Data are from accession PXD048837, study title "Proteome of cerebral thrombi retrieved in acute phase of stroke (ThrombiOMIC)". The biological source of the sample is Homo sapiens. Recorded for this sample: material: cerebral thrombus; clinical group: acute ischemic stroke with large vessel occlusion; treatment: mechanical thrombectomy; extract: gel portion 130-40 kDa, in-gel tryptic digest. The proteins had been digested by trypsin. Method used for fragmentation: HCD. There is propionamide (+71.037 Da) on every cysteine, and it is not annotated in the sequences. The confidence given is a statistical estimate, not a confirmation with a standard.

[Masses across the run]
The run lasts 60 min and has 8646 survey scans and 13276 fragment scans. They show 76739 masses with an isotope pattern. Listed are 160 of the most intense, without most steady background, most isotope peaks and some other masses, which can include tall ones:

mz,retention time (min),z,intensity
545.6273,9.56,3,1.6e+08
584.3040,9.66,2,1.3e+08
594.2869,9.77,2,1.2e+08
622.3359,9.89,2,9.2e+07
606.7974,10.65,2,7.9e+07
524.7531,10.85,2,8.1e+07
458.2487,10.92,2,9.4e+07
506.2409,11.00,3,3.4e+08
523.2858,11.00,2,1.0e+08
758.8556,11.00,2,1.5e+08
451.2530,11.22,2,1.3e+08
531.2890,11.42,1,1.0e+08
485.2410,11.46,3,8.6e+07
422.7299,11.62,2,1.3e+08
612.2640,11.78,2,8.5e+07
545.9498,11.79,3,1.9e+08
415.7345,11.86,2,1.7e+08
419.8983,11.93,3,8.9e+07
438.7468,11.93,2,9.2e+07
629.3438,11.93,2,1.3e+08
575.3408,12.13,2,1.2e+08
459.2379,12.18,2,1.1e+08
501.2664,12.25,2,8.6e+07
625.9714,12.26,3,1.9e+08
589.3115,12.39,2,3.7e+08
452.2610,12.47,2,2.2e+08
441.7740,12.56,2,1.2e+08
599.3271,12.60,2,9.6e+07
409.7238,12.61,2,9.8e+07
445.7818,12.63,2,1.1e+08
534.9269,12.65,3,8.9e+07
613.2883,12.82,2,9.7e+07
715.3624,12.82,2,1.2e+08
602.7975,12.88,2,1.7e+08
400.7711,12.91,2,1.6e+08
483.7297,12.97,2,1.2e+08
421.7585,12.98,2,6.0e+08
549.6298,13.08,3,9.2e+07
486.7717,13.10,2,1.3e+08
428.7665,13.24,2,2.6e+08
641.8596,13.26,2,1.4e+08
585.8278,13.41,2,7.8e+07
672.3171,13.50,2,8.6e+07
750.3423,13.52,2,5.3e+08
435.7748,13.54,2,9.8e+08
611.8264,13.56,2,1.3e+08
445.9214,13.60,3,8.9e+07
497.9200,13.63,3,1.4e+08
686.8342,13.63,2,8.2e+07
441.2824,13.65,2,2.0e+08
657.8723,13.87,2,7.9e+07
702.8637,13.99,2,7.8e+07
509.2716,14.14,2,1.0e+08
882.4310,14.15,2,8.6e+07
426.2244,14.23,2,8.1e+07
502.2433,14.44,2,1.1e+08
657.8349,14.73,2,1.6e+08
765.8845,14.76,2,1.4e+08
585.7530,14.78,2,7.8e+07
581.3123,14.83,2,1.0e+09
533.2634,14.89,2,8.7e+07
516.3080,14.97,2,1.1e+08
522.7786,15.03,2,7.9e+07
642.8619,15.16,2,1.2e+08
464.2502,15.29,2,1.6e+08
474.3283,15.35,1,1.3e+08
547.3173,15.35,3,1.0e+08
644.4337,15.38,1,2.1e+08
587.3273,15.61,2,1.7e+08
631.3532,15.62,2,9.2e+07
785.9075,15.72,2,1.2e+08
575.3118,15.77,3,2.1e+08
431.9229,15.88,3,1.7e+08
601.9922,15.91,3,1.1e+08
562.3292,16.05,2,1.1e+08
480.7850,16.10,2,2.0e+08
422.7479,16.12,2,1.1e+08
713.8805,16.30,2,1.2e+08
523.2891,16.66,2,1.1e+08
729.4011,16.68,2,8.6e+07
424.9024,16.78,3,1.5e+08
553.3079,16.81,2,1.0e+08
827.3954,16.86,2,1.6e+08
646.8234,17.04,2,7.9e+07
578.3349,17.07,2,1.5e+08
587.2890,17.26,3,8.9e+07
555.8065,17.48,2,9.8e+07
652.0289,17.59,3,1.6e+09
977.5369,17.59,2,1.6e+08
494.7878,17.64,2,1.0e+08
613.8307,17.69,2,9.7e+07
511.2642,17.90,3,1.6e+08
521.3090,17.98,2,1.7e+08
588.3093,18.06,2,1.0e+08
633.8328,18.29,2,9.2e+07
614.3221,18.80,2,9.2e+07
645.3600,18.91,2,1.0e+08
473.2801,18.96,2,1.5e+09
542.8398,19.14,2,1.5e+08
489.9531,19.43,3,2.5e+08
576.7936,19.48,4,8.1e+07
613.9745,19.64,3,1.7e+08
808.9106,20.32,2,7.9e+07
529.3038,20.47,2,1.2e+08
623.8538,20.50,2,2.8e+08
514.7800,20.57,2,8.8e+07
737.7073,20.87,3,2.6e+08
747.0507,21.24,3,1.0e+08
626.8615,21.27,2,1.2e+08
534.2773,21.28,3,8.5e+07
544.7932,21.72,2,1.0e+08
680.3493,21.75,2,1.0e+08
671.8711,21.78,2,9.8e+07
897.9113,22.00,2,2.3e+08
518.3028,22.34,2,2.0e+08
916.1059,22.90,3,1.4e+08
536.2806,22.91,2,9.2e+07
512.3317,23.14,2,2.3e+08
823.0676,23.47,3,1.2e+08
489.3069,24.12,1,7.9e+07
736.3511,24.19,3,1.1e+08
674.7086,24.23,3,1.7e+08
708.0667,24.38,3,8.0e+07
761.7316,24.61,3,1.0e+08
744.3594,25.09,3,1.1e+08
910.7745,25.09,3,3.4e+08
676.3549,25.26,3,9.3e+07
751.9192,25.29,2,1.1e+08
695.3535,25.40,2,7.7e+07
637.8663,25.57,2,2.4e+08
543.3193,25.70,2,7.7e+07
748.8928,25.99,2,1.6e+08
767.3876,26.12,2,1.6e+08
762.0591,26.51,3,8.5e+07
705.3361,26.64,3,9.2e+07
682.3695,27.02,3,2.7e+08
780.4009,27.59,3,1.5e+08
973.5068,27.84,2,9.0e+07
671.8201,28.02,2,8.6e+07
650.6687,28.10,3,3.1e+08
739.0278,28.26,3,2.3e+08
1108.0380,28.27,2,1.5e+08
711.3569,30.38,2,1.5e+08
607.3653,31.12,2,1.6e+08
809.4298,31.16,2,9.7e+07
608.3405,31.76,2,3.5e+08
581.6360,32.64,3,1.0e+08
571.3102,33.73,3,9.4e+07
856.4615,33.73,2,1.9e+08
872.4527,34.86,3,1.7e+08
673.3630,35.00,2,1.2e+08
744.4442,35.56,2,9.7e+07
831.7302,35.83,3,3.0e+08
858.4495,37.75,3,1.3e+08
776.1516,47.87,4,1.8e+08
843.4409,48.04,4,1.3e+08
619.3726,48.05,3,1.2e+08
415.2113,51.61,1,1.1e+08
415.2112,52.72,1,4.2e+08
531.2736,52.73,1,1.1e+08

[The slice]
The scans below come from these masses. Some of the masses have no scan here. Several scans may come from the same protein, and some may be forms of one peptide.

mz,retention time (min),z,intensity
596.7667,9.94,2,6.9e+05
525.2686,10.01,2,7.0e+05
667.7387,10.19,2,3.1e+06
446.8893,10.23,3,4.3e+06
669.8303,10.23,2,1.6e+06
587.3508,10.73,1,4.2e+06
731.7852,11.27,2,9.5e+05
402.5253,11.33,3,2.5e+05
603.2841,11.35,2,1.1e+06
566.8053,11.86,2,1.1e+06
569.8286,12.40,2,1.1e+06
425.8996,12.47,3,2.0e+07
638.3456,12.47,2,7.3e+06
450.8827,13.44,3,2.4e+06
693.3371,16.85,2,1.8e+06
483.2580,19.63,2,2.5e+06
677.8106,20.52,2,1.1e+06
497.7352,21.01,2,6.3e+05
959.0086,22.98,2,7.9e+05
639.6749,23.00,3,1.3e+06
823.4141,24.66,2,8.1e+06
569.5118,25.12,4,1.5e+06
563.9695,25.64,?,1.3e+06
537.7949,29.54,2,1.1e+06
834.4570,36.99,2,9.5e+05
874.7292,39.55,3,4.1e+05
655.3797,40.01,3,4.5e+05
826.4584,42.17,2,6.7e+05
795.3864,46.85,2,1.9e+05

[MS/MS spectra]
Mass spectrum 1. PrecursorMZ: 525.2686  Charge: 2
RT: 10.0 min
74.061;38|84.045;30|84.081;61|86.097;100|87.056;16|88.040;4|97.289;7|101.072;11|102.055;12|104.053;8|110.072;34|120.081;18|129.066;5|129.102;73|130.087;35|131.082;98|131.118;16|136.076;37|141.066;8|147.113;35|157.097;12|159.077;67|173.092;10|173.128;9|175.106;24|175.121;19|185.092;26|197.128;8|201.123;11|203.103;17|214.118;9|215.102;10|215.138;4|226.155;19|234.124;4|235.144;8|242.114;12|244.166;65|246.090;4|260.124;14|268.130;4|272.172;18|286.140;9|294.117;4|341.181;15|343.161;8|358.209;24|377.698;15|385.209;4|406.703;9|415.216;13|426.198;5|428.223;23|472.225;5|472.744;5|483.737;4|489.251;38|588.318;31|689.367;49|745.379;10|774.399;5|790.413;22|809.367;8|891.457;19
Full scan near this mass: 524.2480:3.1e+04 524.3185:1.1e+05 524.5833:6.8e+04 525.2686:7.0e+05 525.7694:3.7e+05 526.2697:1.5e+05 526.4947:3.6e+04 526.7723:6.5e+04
Peak annotations: 147.113 y1 | 244.166 y2 | 358.209 y3 | 489.251 y4 | 588.318 y5 | 689.367 y6 | 790.413 y7 | 891.457 y8 | 159.077 b2 | 260.124 b3 | 129.102 y1-H2O | 130.087 y1-NH3 | 226.155 y2-H2O | 341.181 y3-NH3 | 472.225 y4-NH3 | 472.744 y9-H2O++ | 141.066 b2-H2O | 242.114 b3-H2O | 343.161 b4-H2O | 131.082 a2 | 173.092 internal AT | 173.128 internal TV-CO | 175.106 internal TT-CO | 185.092 internal TT-H2O | 201.123 internal TV | 203.103 internal TT | 246.090 internal MN | 74.061 imm. T | 84.081 imm. K-NH3 | 87.056 imm. N | 104.053 imm. M
Shortlist:
#1 SATTTVMNPK	firm, 99%

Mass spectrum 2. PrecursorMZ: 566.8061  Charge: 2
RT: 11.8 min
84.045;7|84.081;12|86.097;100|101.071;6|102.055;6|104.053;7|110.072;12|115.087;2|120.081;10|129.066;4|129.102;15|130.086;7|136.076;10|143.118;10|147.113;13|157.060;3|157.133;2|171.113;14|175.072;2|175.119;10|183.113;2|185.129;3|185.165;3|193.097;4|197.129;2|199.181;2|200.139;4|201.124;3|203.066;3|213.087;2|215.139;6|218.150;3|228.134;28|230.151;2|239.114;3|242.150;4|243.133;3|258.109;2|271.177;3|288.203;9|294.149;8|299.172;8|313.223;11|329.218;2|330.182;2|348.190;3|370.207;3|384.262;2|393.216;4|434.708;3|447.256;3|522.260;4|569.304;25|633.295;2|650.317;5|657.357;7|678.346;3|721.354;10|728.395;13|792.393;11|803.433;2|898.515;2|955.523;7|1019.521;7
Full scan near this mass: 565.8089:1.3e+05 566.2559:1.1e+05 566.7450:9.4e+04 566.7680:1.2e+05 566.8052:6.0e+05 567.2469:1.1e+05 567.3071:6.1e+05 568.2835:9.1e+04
Peak annotations: 147.113 y1 | 294.149 y2 | 393.216 y3 | 522.260 y4 | 650.317 y5 | 721.354 y6 | 792.393 y7 | 1019.521 y10 | 171.113 b2 | 228.134 b3 | 129.102 y1-H2O | 130.086 y1-NH3 | 230.151 y2-CH4SO | 329.218 y3-CH4SO | 633.295 y5-NH3 | 657.357 y6-CH4SO | 728.395 y7-CH4SO | 955.523 y10-CH4SO | 143.118 a2 | 200.139 a3 | 157.133 internal LA-CO | 185.129 internal LA | 242.150 internal GLA | 258.109 internal QE | 299.172 internal GGLA | 84.045 imm. E-H2O | 84.081 imm. K-NH3 | 86.097 imm. L/I | 101.071 imm. Q | 102.055 imm. E | 104.053 imm. M
Shortlist:
#1 IGGLAAQEVM(ox)K	firm, 99%

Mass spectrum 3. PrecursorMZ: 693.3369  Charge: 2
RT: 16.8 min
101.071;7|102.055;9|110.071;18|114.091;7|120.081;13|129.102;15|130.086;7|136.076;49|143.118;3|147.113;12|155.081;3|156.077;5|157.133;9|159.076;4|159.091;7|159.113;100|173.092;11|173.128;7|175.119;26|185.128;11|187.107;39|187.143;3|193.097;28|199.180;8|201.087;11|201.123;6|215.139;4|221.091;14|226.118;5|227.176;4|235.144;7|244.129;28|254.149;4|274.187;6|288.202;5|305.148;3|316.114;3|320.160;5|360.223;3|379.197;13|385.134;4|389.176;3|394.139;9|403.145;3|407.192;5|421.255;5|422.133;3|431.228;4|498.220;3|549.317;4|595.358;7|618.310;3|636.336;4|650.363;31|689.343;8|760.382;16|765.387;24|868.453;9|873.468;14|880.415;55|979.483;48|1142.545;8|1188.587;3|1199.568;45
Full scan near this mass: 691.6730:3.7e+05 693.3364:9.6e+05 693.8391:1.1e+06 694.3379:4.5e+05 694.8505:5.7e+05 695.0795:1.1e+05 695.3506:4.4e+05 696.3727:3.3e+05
Peak annotations: 175.119 y1 | 274.187 y2 | 421.255 y3 | 549.317 y4 | 650.363 y5 | 765.387 y6 | 880.415 y7 | 979.483 y8 | 1142.545 y9 | 1199.568 y10 | 187.107 b2 | 244.129 b3 | 407.192 b4 | 226.118 b3-H2O | 159.113 a2 | 379.197 a4 | 193.097 internal GY-CO | 221.091 internal GY | 320.160 internal VGY | 101.071 imm. Q | 120.081 imm. F | 136.076 imm. Y
Shortlist:
#1 SVGYVDDTQFVR	firm, 99%

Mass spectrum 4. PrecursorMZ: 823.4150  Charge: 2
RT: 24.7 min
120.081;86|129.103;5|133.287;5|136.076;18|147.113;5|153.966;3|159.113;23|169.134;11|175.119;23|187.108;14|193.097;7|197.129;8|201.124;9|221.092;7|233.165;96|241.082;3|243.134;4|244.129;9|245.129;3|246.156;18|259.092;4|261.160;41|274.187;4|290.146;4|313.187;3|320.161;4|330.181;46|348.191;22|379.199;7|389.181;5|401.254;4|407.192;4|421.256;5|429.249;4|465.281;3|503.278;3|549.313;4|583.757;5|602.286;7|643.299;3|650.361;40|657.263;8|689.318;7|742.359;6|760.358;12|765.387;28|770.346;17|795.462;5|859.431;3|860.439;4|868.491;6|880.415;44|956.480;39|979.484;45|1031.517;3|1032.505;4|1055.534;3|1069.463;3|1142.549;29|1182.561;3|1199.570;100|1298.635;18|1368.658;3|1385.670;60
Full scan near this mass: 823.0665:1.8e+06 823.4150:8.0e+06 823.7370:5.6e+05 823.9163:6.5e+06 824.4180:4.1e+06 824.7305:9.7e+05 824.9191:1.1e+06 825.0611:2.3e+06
Relative to scan 3, the neutral mass is about 260.16 Da heavier. Recurring here: that scan's y3, y4, y5, y6, y7, y8, y9 and y10.
Peak annotations: 175.119 y1 | 274.187 y2 | 421.256 y3 | 549.313 y4 | 650.361 y5 | 765.387 y6 | 880.415 y7 | 979.484 y8 | 1142.549 y9 | 1199.570 y10 | 1298.635 y11 | 1385.670 y12 | 261.160 b2 | 348.191 b3 | 330.181 b3-H2O | 429.249 b4-H2O | 233.165 a2 | 159.113 internal SV-CO | 187.108 internal SV | 193.097 internal GY-CO | 201.124 internal IS | 221.092 internal GY | 244.129 internal SVG | 320.161 internal VGY | 407.192 internal SVGY | 120.081 imm. F | 136.076 imm. Y
Shortlist:
#1 FISVGYVDDTQFVR	firm, 99%

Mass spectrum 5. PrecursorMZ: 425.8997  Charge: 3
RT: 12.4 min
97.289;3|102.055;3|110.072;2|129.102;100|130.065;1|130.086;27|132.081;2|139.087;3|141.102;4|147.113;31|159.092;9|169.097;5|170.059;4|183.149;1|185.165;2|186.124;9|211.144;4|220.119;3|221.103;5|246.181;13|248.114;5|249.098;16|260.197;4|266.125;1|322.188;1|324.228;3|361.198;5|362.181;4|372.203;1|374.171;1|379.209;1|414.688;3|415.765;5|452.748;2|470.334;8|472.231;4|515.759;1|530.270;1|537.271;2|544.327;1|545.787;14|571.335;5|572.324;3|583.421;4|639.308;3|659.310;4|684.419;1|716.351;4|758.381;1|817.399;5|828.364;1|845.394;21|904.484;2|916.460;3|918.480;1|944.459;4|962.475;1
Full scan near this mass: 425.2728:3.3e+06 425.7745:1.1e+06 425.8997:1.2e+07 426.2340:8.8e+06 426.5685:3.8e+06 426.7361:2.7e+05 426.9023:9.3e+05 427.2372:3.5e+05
Peak annotations: 147.113 y1 | 246.181 y2 | 904.484 y7 | 452.748 y7++ | 545.787 y8++ | 186.124 b2 | 372.203 b3 | 515.759 b8++ | 129.102 y1-H2O | 130.086 y1-NH3 | 537.271 y8-NH3++ | 169.097 b2-NH3 | 374.171 internal PFE | 472.231 internal WER | 530.270 internal ERPF | 102.055 imm. E | 159.092 imm. W
Shortlist:
#1 GKWERPFEVK	good, 90%

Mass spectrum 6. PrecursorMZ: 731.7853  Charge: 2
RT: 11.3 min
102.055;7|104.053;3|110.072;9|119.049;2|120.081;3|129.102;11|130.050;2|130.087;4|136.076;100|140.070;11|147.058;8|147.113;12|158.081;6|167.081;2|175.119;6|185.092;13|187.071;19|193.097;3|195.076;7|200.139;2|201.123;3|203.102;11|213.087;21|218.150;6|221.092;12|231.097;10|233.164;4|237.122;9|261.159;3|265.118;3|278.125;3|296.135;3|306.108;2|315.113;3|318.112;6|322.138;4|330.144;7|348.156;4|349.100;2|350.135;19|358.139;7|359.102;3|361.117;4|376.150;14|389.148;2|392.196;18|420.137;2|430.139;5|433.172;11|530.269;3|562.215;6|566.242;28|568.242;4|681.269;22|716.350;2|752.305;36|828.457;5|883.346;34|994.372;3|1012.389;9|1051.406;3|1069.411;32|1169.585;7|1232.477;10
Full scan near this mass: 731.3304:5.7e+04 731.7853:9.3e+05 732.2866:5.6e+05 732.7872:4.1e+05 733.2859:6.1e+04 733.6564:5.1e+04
Peak annotations: 147.113 y1 | 218.150 y2 | 392.196 y3 | 566.242 y4 | 681.269 y5 | 752.305 y6 | 883.346 y7 | 1012.389 y8 | 1069.411 y9 | 1232.477 y10 | 231.097 b2 | 129.102 y1-H2O | 130.087 y1-NH3 | 200.139 y2-H2O | 201.123 y2-NH3 | 994.372 y8-H2O | 1051.406 y9-H2O | 213.087 b2-H2O | 376.150 b3-H2O | 433.172 b4-H2O | 562.215 b5-H2O | 102.055 a1 | 203.102 a2 | 187.071 internal GE | 193.097 internal YG-CO | 221.092 internal YG | 237.122 internal TY-CO | 265.118 internal TY | 318.112 internal GEM | 322.138 internal TYG | 349.100 internal CC | 350.135 internal YGE | 361.117 internal ADC | 389.148 internal GEMA | 420.137 internal CCA | 104.053 imm. M | 136.076 imm. Y
Shortlist:
#1 ETYGEMADCCAK	firm, 99%

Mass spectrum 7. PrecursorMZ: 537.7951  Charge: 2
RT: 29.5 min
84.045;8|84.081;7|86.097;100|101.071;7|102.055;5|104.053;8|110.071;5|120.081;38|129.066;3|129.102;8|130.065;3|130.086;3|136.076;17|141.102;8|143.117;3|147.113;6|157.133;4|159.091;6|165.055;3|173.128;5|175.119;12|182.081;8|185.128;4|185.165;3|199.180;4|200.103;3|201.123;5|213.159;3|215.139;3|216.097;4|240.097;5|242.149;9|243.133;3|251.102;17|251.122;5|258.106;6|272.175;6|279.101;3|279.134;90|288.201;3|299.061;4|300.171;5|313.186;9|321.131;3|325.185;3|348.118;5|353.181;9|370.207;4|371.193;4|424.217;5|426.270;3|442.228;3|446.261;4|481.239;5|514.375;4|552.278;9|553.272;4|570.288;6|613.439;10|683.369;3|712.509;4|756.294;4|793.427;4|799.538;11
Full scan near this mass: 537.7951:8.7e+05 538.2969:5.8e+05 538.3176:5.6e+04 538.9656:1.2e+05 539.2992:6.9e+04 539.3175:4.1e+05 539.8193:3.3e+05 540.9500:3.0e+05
Peak annotations: 147.113 y1 | 242.149 b2 | 313.186 b3 | 442.228 b4 | 129.102 y1-H2O | 130.086 y1-NH3 | 424.217 b4-H2O | 553.272 b5-H2O | 101.071 a1 | 84.045 imm. E-H2O | 84.081 imm. K-NH3 | 86.097 imm. L/I | 102.055 imm. E | 104.053 imm. M
Shortlist:
#1 QLAEEILMK	tentative, 50%

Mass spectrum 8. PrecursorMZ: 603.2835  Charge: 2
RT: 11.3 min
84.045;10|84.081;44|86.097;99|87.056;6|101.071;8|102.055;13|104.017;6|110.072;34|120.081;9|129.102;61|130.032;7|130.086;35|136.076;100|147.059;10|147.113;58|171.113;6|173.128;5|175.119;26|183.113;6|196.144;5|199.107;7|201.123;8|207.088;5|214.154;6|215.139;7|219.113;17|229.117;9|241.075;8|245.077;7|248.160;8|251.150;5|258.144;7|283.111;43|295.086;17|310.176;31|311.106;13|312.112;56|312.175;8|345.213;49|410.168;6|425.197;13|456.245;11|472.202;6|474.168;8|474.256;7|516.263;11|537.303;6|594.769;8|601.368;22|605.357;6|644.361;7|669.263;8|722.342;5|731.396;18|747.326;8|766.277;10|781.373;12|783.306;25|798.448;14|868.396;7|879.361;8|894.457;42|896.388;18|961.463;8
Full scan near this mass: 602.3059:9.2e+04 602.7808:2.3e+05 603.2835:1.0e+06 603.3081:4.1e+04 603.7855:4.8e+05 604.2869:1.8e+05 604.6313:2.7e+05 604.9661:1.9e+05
Peak annotations: 147.113 y1 | 310.176 y2 | 537.303 y4 | 781.373 y6 | 894.457 y7 | 516.263 y8++ | 312.112 b2 | 425.197 b3 | 669.263 b5 | 783.306 b6 | 896.388 b7 | 129.102 y1-H2O | 130.086 y1-NH3 | 766.277 b6-NH3 | 879.361 b7-NH3 | 147.059 a1 | 868.396 a7 | 594.769 p-NH3++ | 245.077 internal ED | 251.150 internal HL | 472.202 internal LEDN | 84.045 imm. E-H2O | 84.081 imm. K-NH3 | 86.097 imm. L/I | 87.056 imm. N | 102.055 imm. E | 110.072 imm. H | 136.076 imm. Y
Shortlist:
#1 CHLEDNLYK	firm, 99%

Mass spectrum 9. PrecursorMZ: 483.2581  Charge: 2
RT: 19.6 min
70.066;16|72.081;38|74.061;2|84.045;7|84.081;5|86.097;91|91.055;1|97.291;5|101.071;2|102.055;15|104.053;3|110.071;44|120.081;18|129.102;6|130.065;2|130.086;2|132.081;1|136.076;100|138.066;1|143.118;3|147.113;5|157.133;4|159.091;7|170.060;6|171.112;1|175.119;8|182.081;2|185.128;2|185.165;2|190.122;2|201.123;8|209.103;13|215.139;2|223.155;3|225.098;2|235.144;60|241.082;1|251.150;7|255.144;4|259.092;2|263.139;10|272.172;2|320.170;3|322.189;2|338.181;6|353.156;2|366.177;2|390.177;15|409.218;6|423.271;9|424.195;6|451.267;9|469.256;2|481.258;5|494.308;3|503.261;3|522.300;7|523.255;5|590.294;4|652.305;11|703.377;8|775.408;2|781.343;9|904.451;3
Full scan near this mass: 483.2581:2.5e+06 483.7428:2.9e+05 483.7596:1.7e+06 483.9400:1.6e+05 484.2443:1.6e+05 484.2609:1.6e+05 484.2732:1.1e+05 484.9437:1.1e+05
Peak annotations: 182.081 y1 | 390.177 y3 | 503.261 y4 | 590.294 y5 | 703.377 y6 | 263.139 b2 | 235.144 a2 | 201.123 internal LS | 209.103 internal HA | 223.155 internal LH-CO | 251.150 internal LH | 320.170 internal SLH-H2O | 322.189 internal LHA | 338.181 internal SLH | 409.218 internal SLHA | 451.267 internal LSLH | 72.081 imm. V | 86.097 imm. L/I | 110.071 imm. H | 136.076 imm. Y
Shortlist:
#1 YVLSLHAY	tentative, 60%

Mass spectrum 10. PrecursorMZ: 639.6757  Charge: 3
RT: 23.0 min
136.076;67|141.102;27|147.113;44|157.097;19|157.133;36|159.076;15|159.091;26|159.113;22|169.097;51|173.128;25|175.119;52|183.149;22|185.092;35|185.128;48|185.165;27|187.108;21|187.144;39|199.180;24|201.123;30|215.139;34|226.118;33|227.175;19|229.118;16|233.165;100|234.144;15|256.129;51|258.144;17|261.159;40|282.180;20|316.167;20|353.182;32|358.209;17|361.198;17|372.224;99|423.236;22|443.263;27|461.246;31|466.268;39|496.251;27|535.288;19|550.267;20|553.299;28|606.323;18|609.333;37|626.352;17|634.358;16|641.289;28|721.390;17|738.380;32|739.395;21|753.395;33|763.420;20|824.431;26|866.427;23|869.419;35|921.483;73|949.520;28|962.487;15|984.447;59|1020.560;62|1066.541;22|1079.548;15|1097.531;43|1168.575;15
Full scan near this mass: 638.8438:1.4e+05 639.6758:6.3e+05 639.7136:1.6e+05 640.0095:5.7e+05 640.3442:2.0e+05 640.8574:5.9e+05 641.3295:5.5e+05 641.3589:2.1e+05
Peak annotations: 147.113 y1 | 372.224 y3 | 443.263 y4 | 606.323 y5 | 753.395 y6 | 824.431 y7 | 921.483 y8 | 461.246 y8++ | 1079.548 y10 | 185.092 b2 | 353.182 b4 | 466.268 b5 | 553.299 b6 | 739.395 b8 | 258.144 y2-NH3 | 535.288 b6-H2O | 634.358 b7-H2O | 721.390 b8-H2O | 157.097 a2 | 256.129 internal SPA | 282.180 internal PAI | 316.167 internal PAF | 550.267 internal PAFYA | 136.076 imm. Y
Shortlist:
#1 PSPAISVSVSAPAFYAPQK	firm, 99%

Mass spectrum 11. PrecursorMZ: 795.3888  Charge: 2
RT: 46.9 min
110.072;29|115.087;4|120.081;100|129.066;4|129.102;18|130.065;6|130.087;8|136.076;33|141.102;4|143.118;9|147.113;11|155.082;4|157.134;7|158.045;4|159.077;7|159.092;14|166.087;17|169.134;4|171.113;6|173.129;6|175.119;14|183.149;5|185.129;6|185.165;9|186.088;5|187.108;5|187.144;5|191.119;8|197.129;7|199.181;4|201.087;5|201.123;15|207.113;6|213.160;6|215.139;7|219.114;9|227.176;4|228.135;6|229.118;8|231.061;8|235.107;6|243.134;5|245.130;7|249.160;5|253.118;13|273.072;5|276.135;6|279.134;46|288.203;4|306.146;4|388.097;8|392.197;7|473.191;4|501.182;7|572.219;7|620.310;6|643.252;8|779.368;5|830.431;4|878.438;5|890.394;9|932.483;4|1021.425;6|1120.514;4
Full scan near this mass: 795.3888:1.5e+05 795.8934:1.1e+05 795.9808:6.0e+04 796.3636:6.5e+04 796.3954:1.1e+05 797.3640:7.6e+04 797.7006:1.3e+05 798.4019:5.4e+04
Peak annotations: 620.310 y5 | 229.118 b2 | 245.130 y2-H2O | 201.123 a2
Shortlist:
#1 EVEELEQLTQQLM	tentative, 40%

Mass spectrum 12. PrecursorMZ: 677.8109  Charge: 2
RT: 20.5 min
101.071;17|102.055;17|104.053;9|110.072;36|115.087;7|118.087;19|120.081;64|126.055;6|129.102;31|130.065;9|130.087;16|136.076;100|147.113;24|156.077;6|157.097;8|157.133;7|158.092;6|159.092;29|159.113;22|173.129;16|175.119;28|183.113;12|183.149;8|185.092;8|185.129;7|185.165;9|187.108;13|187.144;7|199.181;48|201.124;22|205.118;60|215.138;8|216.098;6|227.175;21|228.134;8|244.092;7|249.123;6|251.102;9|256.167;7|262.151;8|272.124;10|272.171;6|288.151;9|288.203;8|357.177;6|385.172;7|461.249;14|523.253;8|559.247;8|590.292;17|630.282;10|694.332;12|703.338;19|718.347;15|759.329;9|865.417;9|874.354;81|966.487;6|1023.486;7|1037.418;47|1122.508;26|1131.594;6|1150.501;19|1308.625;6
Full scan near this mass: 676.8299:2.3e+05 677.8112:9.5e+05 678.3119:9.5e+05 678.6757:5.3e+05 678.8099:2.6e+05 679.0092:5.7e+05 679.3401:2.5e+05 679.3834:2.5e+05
Peak annotations: 118.087 y1 | 205.118 y2 | 288.151 b2 | 559.247 b4 | 630.282 b5 | 759.329 b6 | 874.354 b7 | 1037.418 b8 | 1150.501 b9 | 187.108 y2-H2O | 1122.508 a9 | 102.055 imm. E | 104.053 imm. M | 136.076 imm. Y
Shortlist:
#1 RMPCAEDYLSV	firm, 99%

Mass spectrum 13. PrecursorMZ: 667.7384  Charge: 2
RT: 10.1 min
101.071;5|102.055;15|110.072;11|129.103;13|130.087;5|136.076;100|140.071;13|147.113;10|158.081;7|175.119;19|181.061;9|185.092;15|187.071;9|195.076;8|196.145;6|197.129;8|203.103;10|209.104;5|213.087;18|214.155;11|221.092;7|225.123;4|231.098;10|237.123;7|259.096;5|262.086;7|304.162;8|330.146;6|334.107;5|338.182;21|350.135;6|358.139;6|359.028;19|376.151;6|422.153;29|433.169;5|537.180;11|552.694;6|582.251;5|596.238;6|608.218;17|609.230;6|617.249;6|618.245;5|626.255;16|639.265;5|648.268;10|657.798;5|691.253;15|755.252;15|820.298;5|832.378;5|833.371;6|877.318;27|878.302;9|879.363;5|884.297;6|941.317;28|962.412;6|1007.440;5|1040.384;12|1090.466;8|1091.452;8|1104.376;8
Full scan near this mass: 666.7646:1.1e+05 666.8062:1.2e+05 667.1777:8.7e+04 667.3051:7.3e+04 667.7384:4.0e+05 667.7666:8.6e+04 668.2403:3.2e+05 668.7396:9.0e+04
Against scan 6, the neutral mass is about 128.09 Da lighter. Shared peaks include that scan's b2. Shifted by that mass: that scan's y7 to 755.252 (y6 here), y8 to 884.297 (y7 here), y9 to 941.317 (y8 here), y10 to 1104.376 (y9 here).
Peak annotations: 755.252 y6 | 884.297 y7 | 941.317 y8 | 1104.376 y9 | 231.098 b2 | 213.087 b2-H2O | 376.151 b3-H2O | 433.169 b4-H2O | 102.055 a1 | 203.103 a2 | 350.135 internal YGE | 136.076 imm. Y
Shortlist:
#1 ETYGEMADCCA	fair, 75%

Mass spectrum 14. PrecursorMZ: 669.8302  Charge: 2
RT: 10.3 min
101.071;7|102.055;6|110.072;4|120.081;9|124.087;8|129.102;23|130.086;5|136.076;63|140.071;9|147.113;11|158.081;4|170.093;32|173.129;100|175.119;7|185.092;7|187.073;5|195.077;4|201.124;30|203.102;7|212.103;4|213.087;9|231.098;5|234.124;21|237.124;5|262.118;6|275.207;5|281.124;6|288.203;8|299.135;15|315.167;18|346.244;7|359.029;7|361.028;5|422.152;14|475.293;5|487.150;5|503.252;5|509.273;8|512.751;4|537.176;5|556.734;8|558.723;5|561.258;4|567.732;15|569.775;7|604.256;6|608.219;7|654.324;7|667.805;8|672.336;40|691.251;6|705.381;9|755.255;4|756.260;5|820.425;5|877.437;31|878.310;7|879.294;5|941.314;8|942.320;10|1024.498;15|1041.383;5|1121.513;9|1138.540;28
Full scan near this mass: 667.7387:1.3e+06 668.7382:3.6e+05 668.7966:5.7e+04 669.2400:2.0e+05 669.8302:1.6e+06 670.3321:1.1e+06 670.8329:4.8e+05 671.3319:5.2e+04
Peak annotations: 147.113 y1 | 275.207 y2 | 346.244 y3 | 475.293 y4 | 705.381 y6 | 877.437 y8 | 1024.498 y9 | 512.751 y9++ | 1138.540 y10 | 569.775 y10++ | 201.124 b2 | 315.167 b3 | 129.102 y1-H2O | 130.086 y1-NH3 | 1121.513 y10-NH3 | 561.258 y10-NH3++ | 173.129 a2 | 102.055 imm. E | 120.081 imm. F
Shortlist:
#1 TVNFGDTEEAKK	firm, 99%

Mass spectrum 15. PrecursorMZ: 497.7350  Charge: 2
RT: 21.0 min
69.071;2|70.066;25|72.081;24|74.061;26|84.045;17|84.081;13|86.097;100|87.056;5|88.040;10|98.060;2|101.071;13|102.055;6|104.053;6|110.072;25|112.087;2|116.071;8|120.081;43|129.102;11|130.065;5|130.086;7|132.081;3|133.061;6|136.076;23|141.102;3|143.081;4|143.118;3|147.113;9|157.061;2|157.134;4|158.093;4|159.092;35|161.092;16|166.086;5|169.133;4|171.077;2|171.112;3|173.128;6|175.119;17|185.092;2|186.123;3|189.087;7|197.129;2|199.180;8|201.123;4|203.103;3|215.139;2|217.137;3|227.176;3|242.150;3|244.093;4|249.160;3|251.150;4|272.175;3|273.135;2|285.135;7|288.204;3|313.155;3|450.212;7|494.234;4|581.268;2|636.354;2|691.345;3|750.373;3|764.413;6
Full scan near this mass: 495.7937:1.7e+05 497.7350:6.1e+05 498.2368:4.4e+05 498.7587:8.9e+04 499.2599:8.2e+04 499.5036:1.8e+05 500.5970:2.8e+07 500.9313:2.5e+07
Peak annotations: 166.086 y1 | 313.155 y2 | 450.212 y3 | 189.087 b2 | 171.077 b2-H2O | 74.061 a1 | 161.092 a2 | 494.234 internal DQIH | 84.045 imm. Q-NH3 | 86.097 imm. L/I | 88.040 imm. D | 101.071 imm. Q | 110.072 imm. H | 120.081 imm. F
Shortlist:
#1 TSDQIHFF	tentative, 55%

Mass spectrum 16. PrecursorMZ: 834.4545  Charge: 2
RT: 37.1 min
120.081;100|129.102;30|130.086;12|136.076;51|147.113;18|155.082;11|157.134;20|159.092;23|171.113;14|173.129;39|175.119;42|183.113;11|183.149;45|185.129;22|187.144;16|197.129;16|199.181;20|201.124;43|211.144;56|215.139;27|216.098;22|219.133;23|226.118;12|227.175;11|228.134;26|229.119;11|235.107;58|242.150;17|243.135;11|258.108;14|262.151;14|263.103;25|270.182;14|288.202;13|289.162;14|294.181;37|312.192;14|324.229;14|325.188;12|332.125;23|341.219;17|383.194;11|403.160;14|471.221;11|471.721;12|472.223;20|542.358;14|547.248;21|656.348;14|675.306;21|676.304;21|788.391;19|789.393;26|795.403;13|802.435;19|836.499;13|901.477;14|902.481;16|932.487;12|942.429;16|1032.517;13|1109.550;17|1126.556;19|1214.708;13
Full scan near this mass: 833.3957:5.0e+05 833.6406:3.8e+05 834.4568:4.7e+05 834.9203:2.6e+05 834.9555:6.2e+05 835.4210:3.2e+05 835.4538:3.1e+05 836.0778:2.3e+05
Peak annotations: 219.133 y2 | 542.358 y5 | 228.134 b2 | 471.221 b4 | 795.403 b7 | 942.429 b8 | 1126.556 b10 | 201.124 y2-H2O | 1109.550 b10-NH3
Shortlist:
#1 INQDPQVM(ox)LAPLISI	fair, 80%

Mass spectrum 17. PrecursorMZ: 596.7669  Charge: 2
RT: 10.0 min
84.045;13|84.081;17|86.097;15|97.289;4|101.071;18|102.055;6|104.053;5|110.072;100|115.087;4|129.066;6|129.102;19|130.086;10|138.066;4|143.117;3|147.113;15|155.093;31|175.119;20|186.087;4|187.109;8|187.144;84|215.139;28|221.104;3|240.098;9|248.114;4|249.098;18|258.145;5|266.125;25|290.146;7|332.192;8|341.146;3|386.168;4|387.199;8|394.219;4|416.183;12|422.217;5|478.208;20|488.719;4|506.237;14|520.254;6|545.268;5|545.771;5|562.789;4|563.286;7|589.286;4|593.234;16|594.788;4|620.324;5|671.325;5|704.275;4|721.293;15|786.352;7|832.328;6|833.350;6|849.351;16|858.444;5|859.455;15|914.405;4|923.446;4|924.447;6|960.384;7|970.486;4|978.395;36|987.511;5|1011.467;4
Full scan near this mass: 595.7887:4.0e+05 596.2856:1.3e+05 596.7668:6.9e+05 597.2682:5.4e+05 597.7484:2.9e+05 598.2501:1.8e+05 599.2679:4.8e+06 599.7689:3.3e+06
Peak annotations: 175.119 y1 | 290.146 y2 | 478.208 y4 | 593.234 y5 | 721.293 y6 | 849.351 y7 | 978.395 y8 | 215.139 b2 | 832.328 y7-NH3 | 960.384 y8-H2O | 187.144 a2 | 386.168 internal EQQ | 84.045 imm. E-H2O | 86.097 imm. L/I | 101.071 imm. Q | 102.055 imm. E | 104.053 imm. M
Shortlist:
#1 TLEQQDGMDR	firm, 99%

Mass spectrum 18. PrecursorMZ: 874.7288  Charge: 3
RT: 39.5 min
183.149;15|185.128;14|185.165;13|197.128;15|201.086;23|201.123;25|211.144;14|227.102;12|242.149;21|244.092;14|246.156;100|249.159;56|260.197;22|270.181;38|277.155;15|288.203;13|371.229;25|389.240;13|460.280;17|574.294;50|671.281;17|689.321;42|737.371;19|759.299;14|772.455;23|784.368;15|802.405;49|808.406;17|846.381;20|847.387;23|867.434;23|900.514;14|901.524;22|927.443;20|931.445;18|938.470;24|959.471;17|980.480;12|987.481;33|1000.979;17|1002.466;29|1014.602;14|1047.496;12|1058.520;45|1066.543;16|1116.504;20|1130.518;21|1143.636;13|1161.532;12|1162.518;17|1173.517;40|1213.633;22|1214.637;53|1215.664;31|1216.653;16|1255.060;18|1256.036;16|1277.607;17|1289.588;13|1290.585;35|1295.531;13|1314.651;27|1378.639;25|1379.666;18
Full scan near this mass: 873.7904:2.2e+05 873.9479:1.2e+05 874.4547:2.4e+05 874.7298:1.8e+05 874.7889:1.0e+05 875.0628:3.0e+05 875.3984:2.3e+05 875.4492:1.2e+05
Peak annotations: 246.156 y2 | 574.294 y5 | 689.321 y6 | 802.405 y7 | 987.481 y9 | 1058.520 y10 | 1047.496 y19++ | 1173.517 y21++ | 277.155 b2 | 249.159 a2
Shortlist:
#1 IYDDDFFQNLDGVANALDNVDAR plus a sodium ion in place of a proton (+21.982 Da), site not determined	tentative, 40%

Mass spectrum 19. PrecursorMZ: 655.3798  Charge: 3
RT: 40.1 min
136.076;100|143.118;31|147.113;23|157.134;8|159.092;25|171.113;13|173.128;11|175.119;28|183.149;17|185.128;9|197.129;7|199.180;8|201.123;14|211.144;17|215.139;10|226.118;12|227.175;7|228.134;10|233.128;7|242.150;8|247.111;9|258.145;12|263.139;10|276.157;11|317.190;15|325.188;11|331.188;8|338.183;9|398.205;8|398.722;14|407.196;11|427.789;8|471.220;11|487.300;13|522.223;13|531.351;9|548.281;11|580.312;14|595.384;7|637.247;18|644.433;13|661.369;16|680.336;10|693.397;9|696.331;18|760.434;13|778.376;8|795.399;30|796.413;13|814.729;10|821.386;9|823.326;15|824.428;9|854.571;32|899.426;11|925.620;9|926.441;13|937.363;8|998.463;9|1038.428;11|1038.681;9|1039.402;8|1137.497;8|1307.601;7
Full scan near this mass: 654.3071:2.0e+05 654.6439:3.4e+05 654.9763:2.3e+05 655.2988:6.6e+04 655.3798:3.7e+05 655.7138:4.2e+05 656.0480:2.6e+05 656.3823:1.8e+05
Peak annotations: 147.113 y1 | 531.351 y5 | 644.433 y6 | 854.571 y8 | 427.789 y8++ | 228.134 b2 | 471.220 b4 | 696.331 b6 | 795.399 b7 | 926.441 b8 | 338.183 b3-H2O | 778.376 b7-NH3 | 325.188 internal PQV | 595.384 internal PLISIA
Shortlist:
#1 INQDPQVMLAPLISIALK	firm, 99%

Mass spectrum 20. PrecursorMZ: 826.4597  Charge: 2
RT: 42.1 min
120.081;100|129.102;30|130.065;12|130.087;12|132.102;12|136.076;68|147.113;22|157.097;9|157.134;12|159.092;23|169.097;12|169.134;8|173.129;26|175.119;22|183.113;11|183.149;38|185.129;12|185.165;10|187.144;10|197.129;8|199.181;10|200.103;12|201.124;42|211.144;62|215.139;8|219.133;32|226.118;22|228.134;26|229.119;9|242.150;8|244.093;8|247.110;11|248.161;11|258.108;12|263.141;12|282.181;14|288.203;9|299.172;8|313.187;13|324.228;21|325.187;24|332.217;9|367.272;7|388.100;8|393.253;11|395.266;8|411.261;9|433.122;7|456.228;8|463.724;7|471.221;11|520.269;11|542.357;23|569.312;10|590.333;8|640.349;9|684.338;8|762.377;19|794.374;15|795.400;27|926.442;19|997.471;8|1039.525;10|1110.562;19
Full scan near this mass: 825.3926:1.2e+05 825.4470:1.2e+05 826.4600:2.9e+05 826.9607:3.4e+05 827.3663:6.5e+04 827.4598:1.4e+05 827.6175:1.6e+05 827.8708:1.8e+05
Against scan 19, the neutral mass is about 312.21 Da lighter. Shared peaks include that scan's b2, b4, b7 and b8. Shifted by that mass: that scan's y5 to 219.133 (y2 here), y6 to 332.217 (y3 here), y8 to 542.357 (y5 here).
Peak annotations: 132.102 y1 | 219.133 y2 | 332.217 y3 | 542.357 y5 | 228.134 b2 | 471.221 b4 | 795.400 b7 | 926.442 b8 | 1039.525 b9 | 1110.562 b10 | 201.124 y2-H2O | 282.181 internal LAP | 324.228 internal PLI | 325.187 internal PQV | 395.266 internal LAPL | 411.261 internal PLIS | 456.228 internal PQVM | 569.312 internal PQVML | 640.349 internal PQVMLA
Shortlist:
#1 INQDPQVMLAPLISI	firm, 99%

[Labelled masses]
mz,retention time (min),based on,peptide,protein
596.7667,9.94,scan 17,TLEQQDGMDR,ITGB2
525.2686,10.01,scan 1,SATTTVMNPK,ITGB2
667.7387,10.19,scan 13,ETYGEMADCCA (uncertain),"ALB, if the peptide is right"
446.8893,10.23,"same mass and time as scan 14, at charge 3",TVNFGDTEEAKK,SERPINA1
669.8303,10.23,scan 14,TVNFGDTEEAKK,SERPINA1
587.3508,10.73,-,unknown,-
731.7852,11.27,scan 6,ETYGEMADCCAK,ALB
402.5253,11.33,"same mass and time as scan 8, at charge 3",CHLEDNLYK,ITGB2
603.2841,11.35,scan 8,CHLEDNLYK,ITGB2
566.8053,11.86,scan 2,IGGLAAQEVM(ox)K,UBA1
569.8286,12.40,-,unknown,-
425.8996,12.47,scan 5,GKWERPFEVK,SERPINA1
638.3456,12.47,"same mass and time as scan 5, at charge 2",GKWERPFEVK,SERPINA1
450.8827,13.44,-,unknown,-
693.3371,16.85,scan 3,SVGYVDDTQFVR,HLA-B (or a close relative)
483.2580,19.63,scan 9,YVLSLHAY (uncertain),"PTPRC, if the peptide is right"
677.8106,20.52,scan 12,RMPCAEDYLSV,ALB
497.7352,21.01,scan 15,TSDQIHFF (uncertain),"SERPINC1, if the peptide is right"
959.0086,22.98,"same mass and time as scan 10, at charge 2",PSPAISVSVSAPAFYAPQK,ZYX
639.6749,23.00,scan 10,PSPAISVSVSAPAFYAPQK,ZYX
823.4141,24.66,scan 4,FISVGYVDDTQFVR,HLA-B (or a close relative)
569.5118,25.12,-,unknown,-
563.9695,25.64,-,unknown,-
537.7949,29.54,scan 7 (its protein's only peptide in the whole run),QLAEEILMK (only a guess),"GRAPL (or a close relative), if the peptide is right (rests on one peptide)"
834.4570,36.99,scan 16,INQDPQVM(ox)LAPLISI (uncertain),"PGM1, if the peptide is right"
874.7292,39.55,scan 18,"IYDDDFFQNLDGVANALDNVDAR plus a sodium ion in place of a proton (+21.982 Da), site not determined (only a guess)","UBA1, if the peptide is right"
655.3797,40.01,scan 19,INQDPQVMLAPLISIALK,PGM1
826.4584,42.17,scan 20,INQDPQVMLAPLISI,PGM1
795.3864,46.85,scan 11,EVEELEQLTQQLM (only a guess),"ZYX, if the peptide is right"

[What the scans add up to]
- Scans 1, 8 and 17: 3 peptides of Integrin beta-2 (ITGB2, P05107). These scans cover residues 286-294, 675-684 and 756-765 of its 769 residues.
- Scans 3 and 4: 2 peptides of HLA class I histocompatibility antigen, B alpha chain (HLA-B, P01889). These scans cover residues 46-59 of its 362 residues. Each could also come from a close relative.
- Scans 5 and 14: 2 peptides of Alpha-1-antitrypsin (SERPINA1, P01009). These scans cover residues 168-179 and 216-225 of its 418 residues.
- Scans 6 and 12: 2 peptides of Albumin (ALB, P02768). These scans cover residues 106-117 and 469-479 of its 609 residues. Scan 13 may belong here too.
- Scans 19 and 20: 2 peptides of Phosphoglucomutase-1 (PGM1, P36871). These scans cover residues 528-545 of its 562 residues. Scan 16 may belong here too.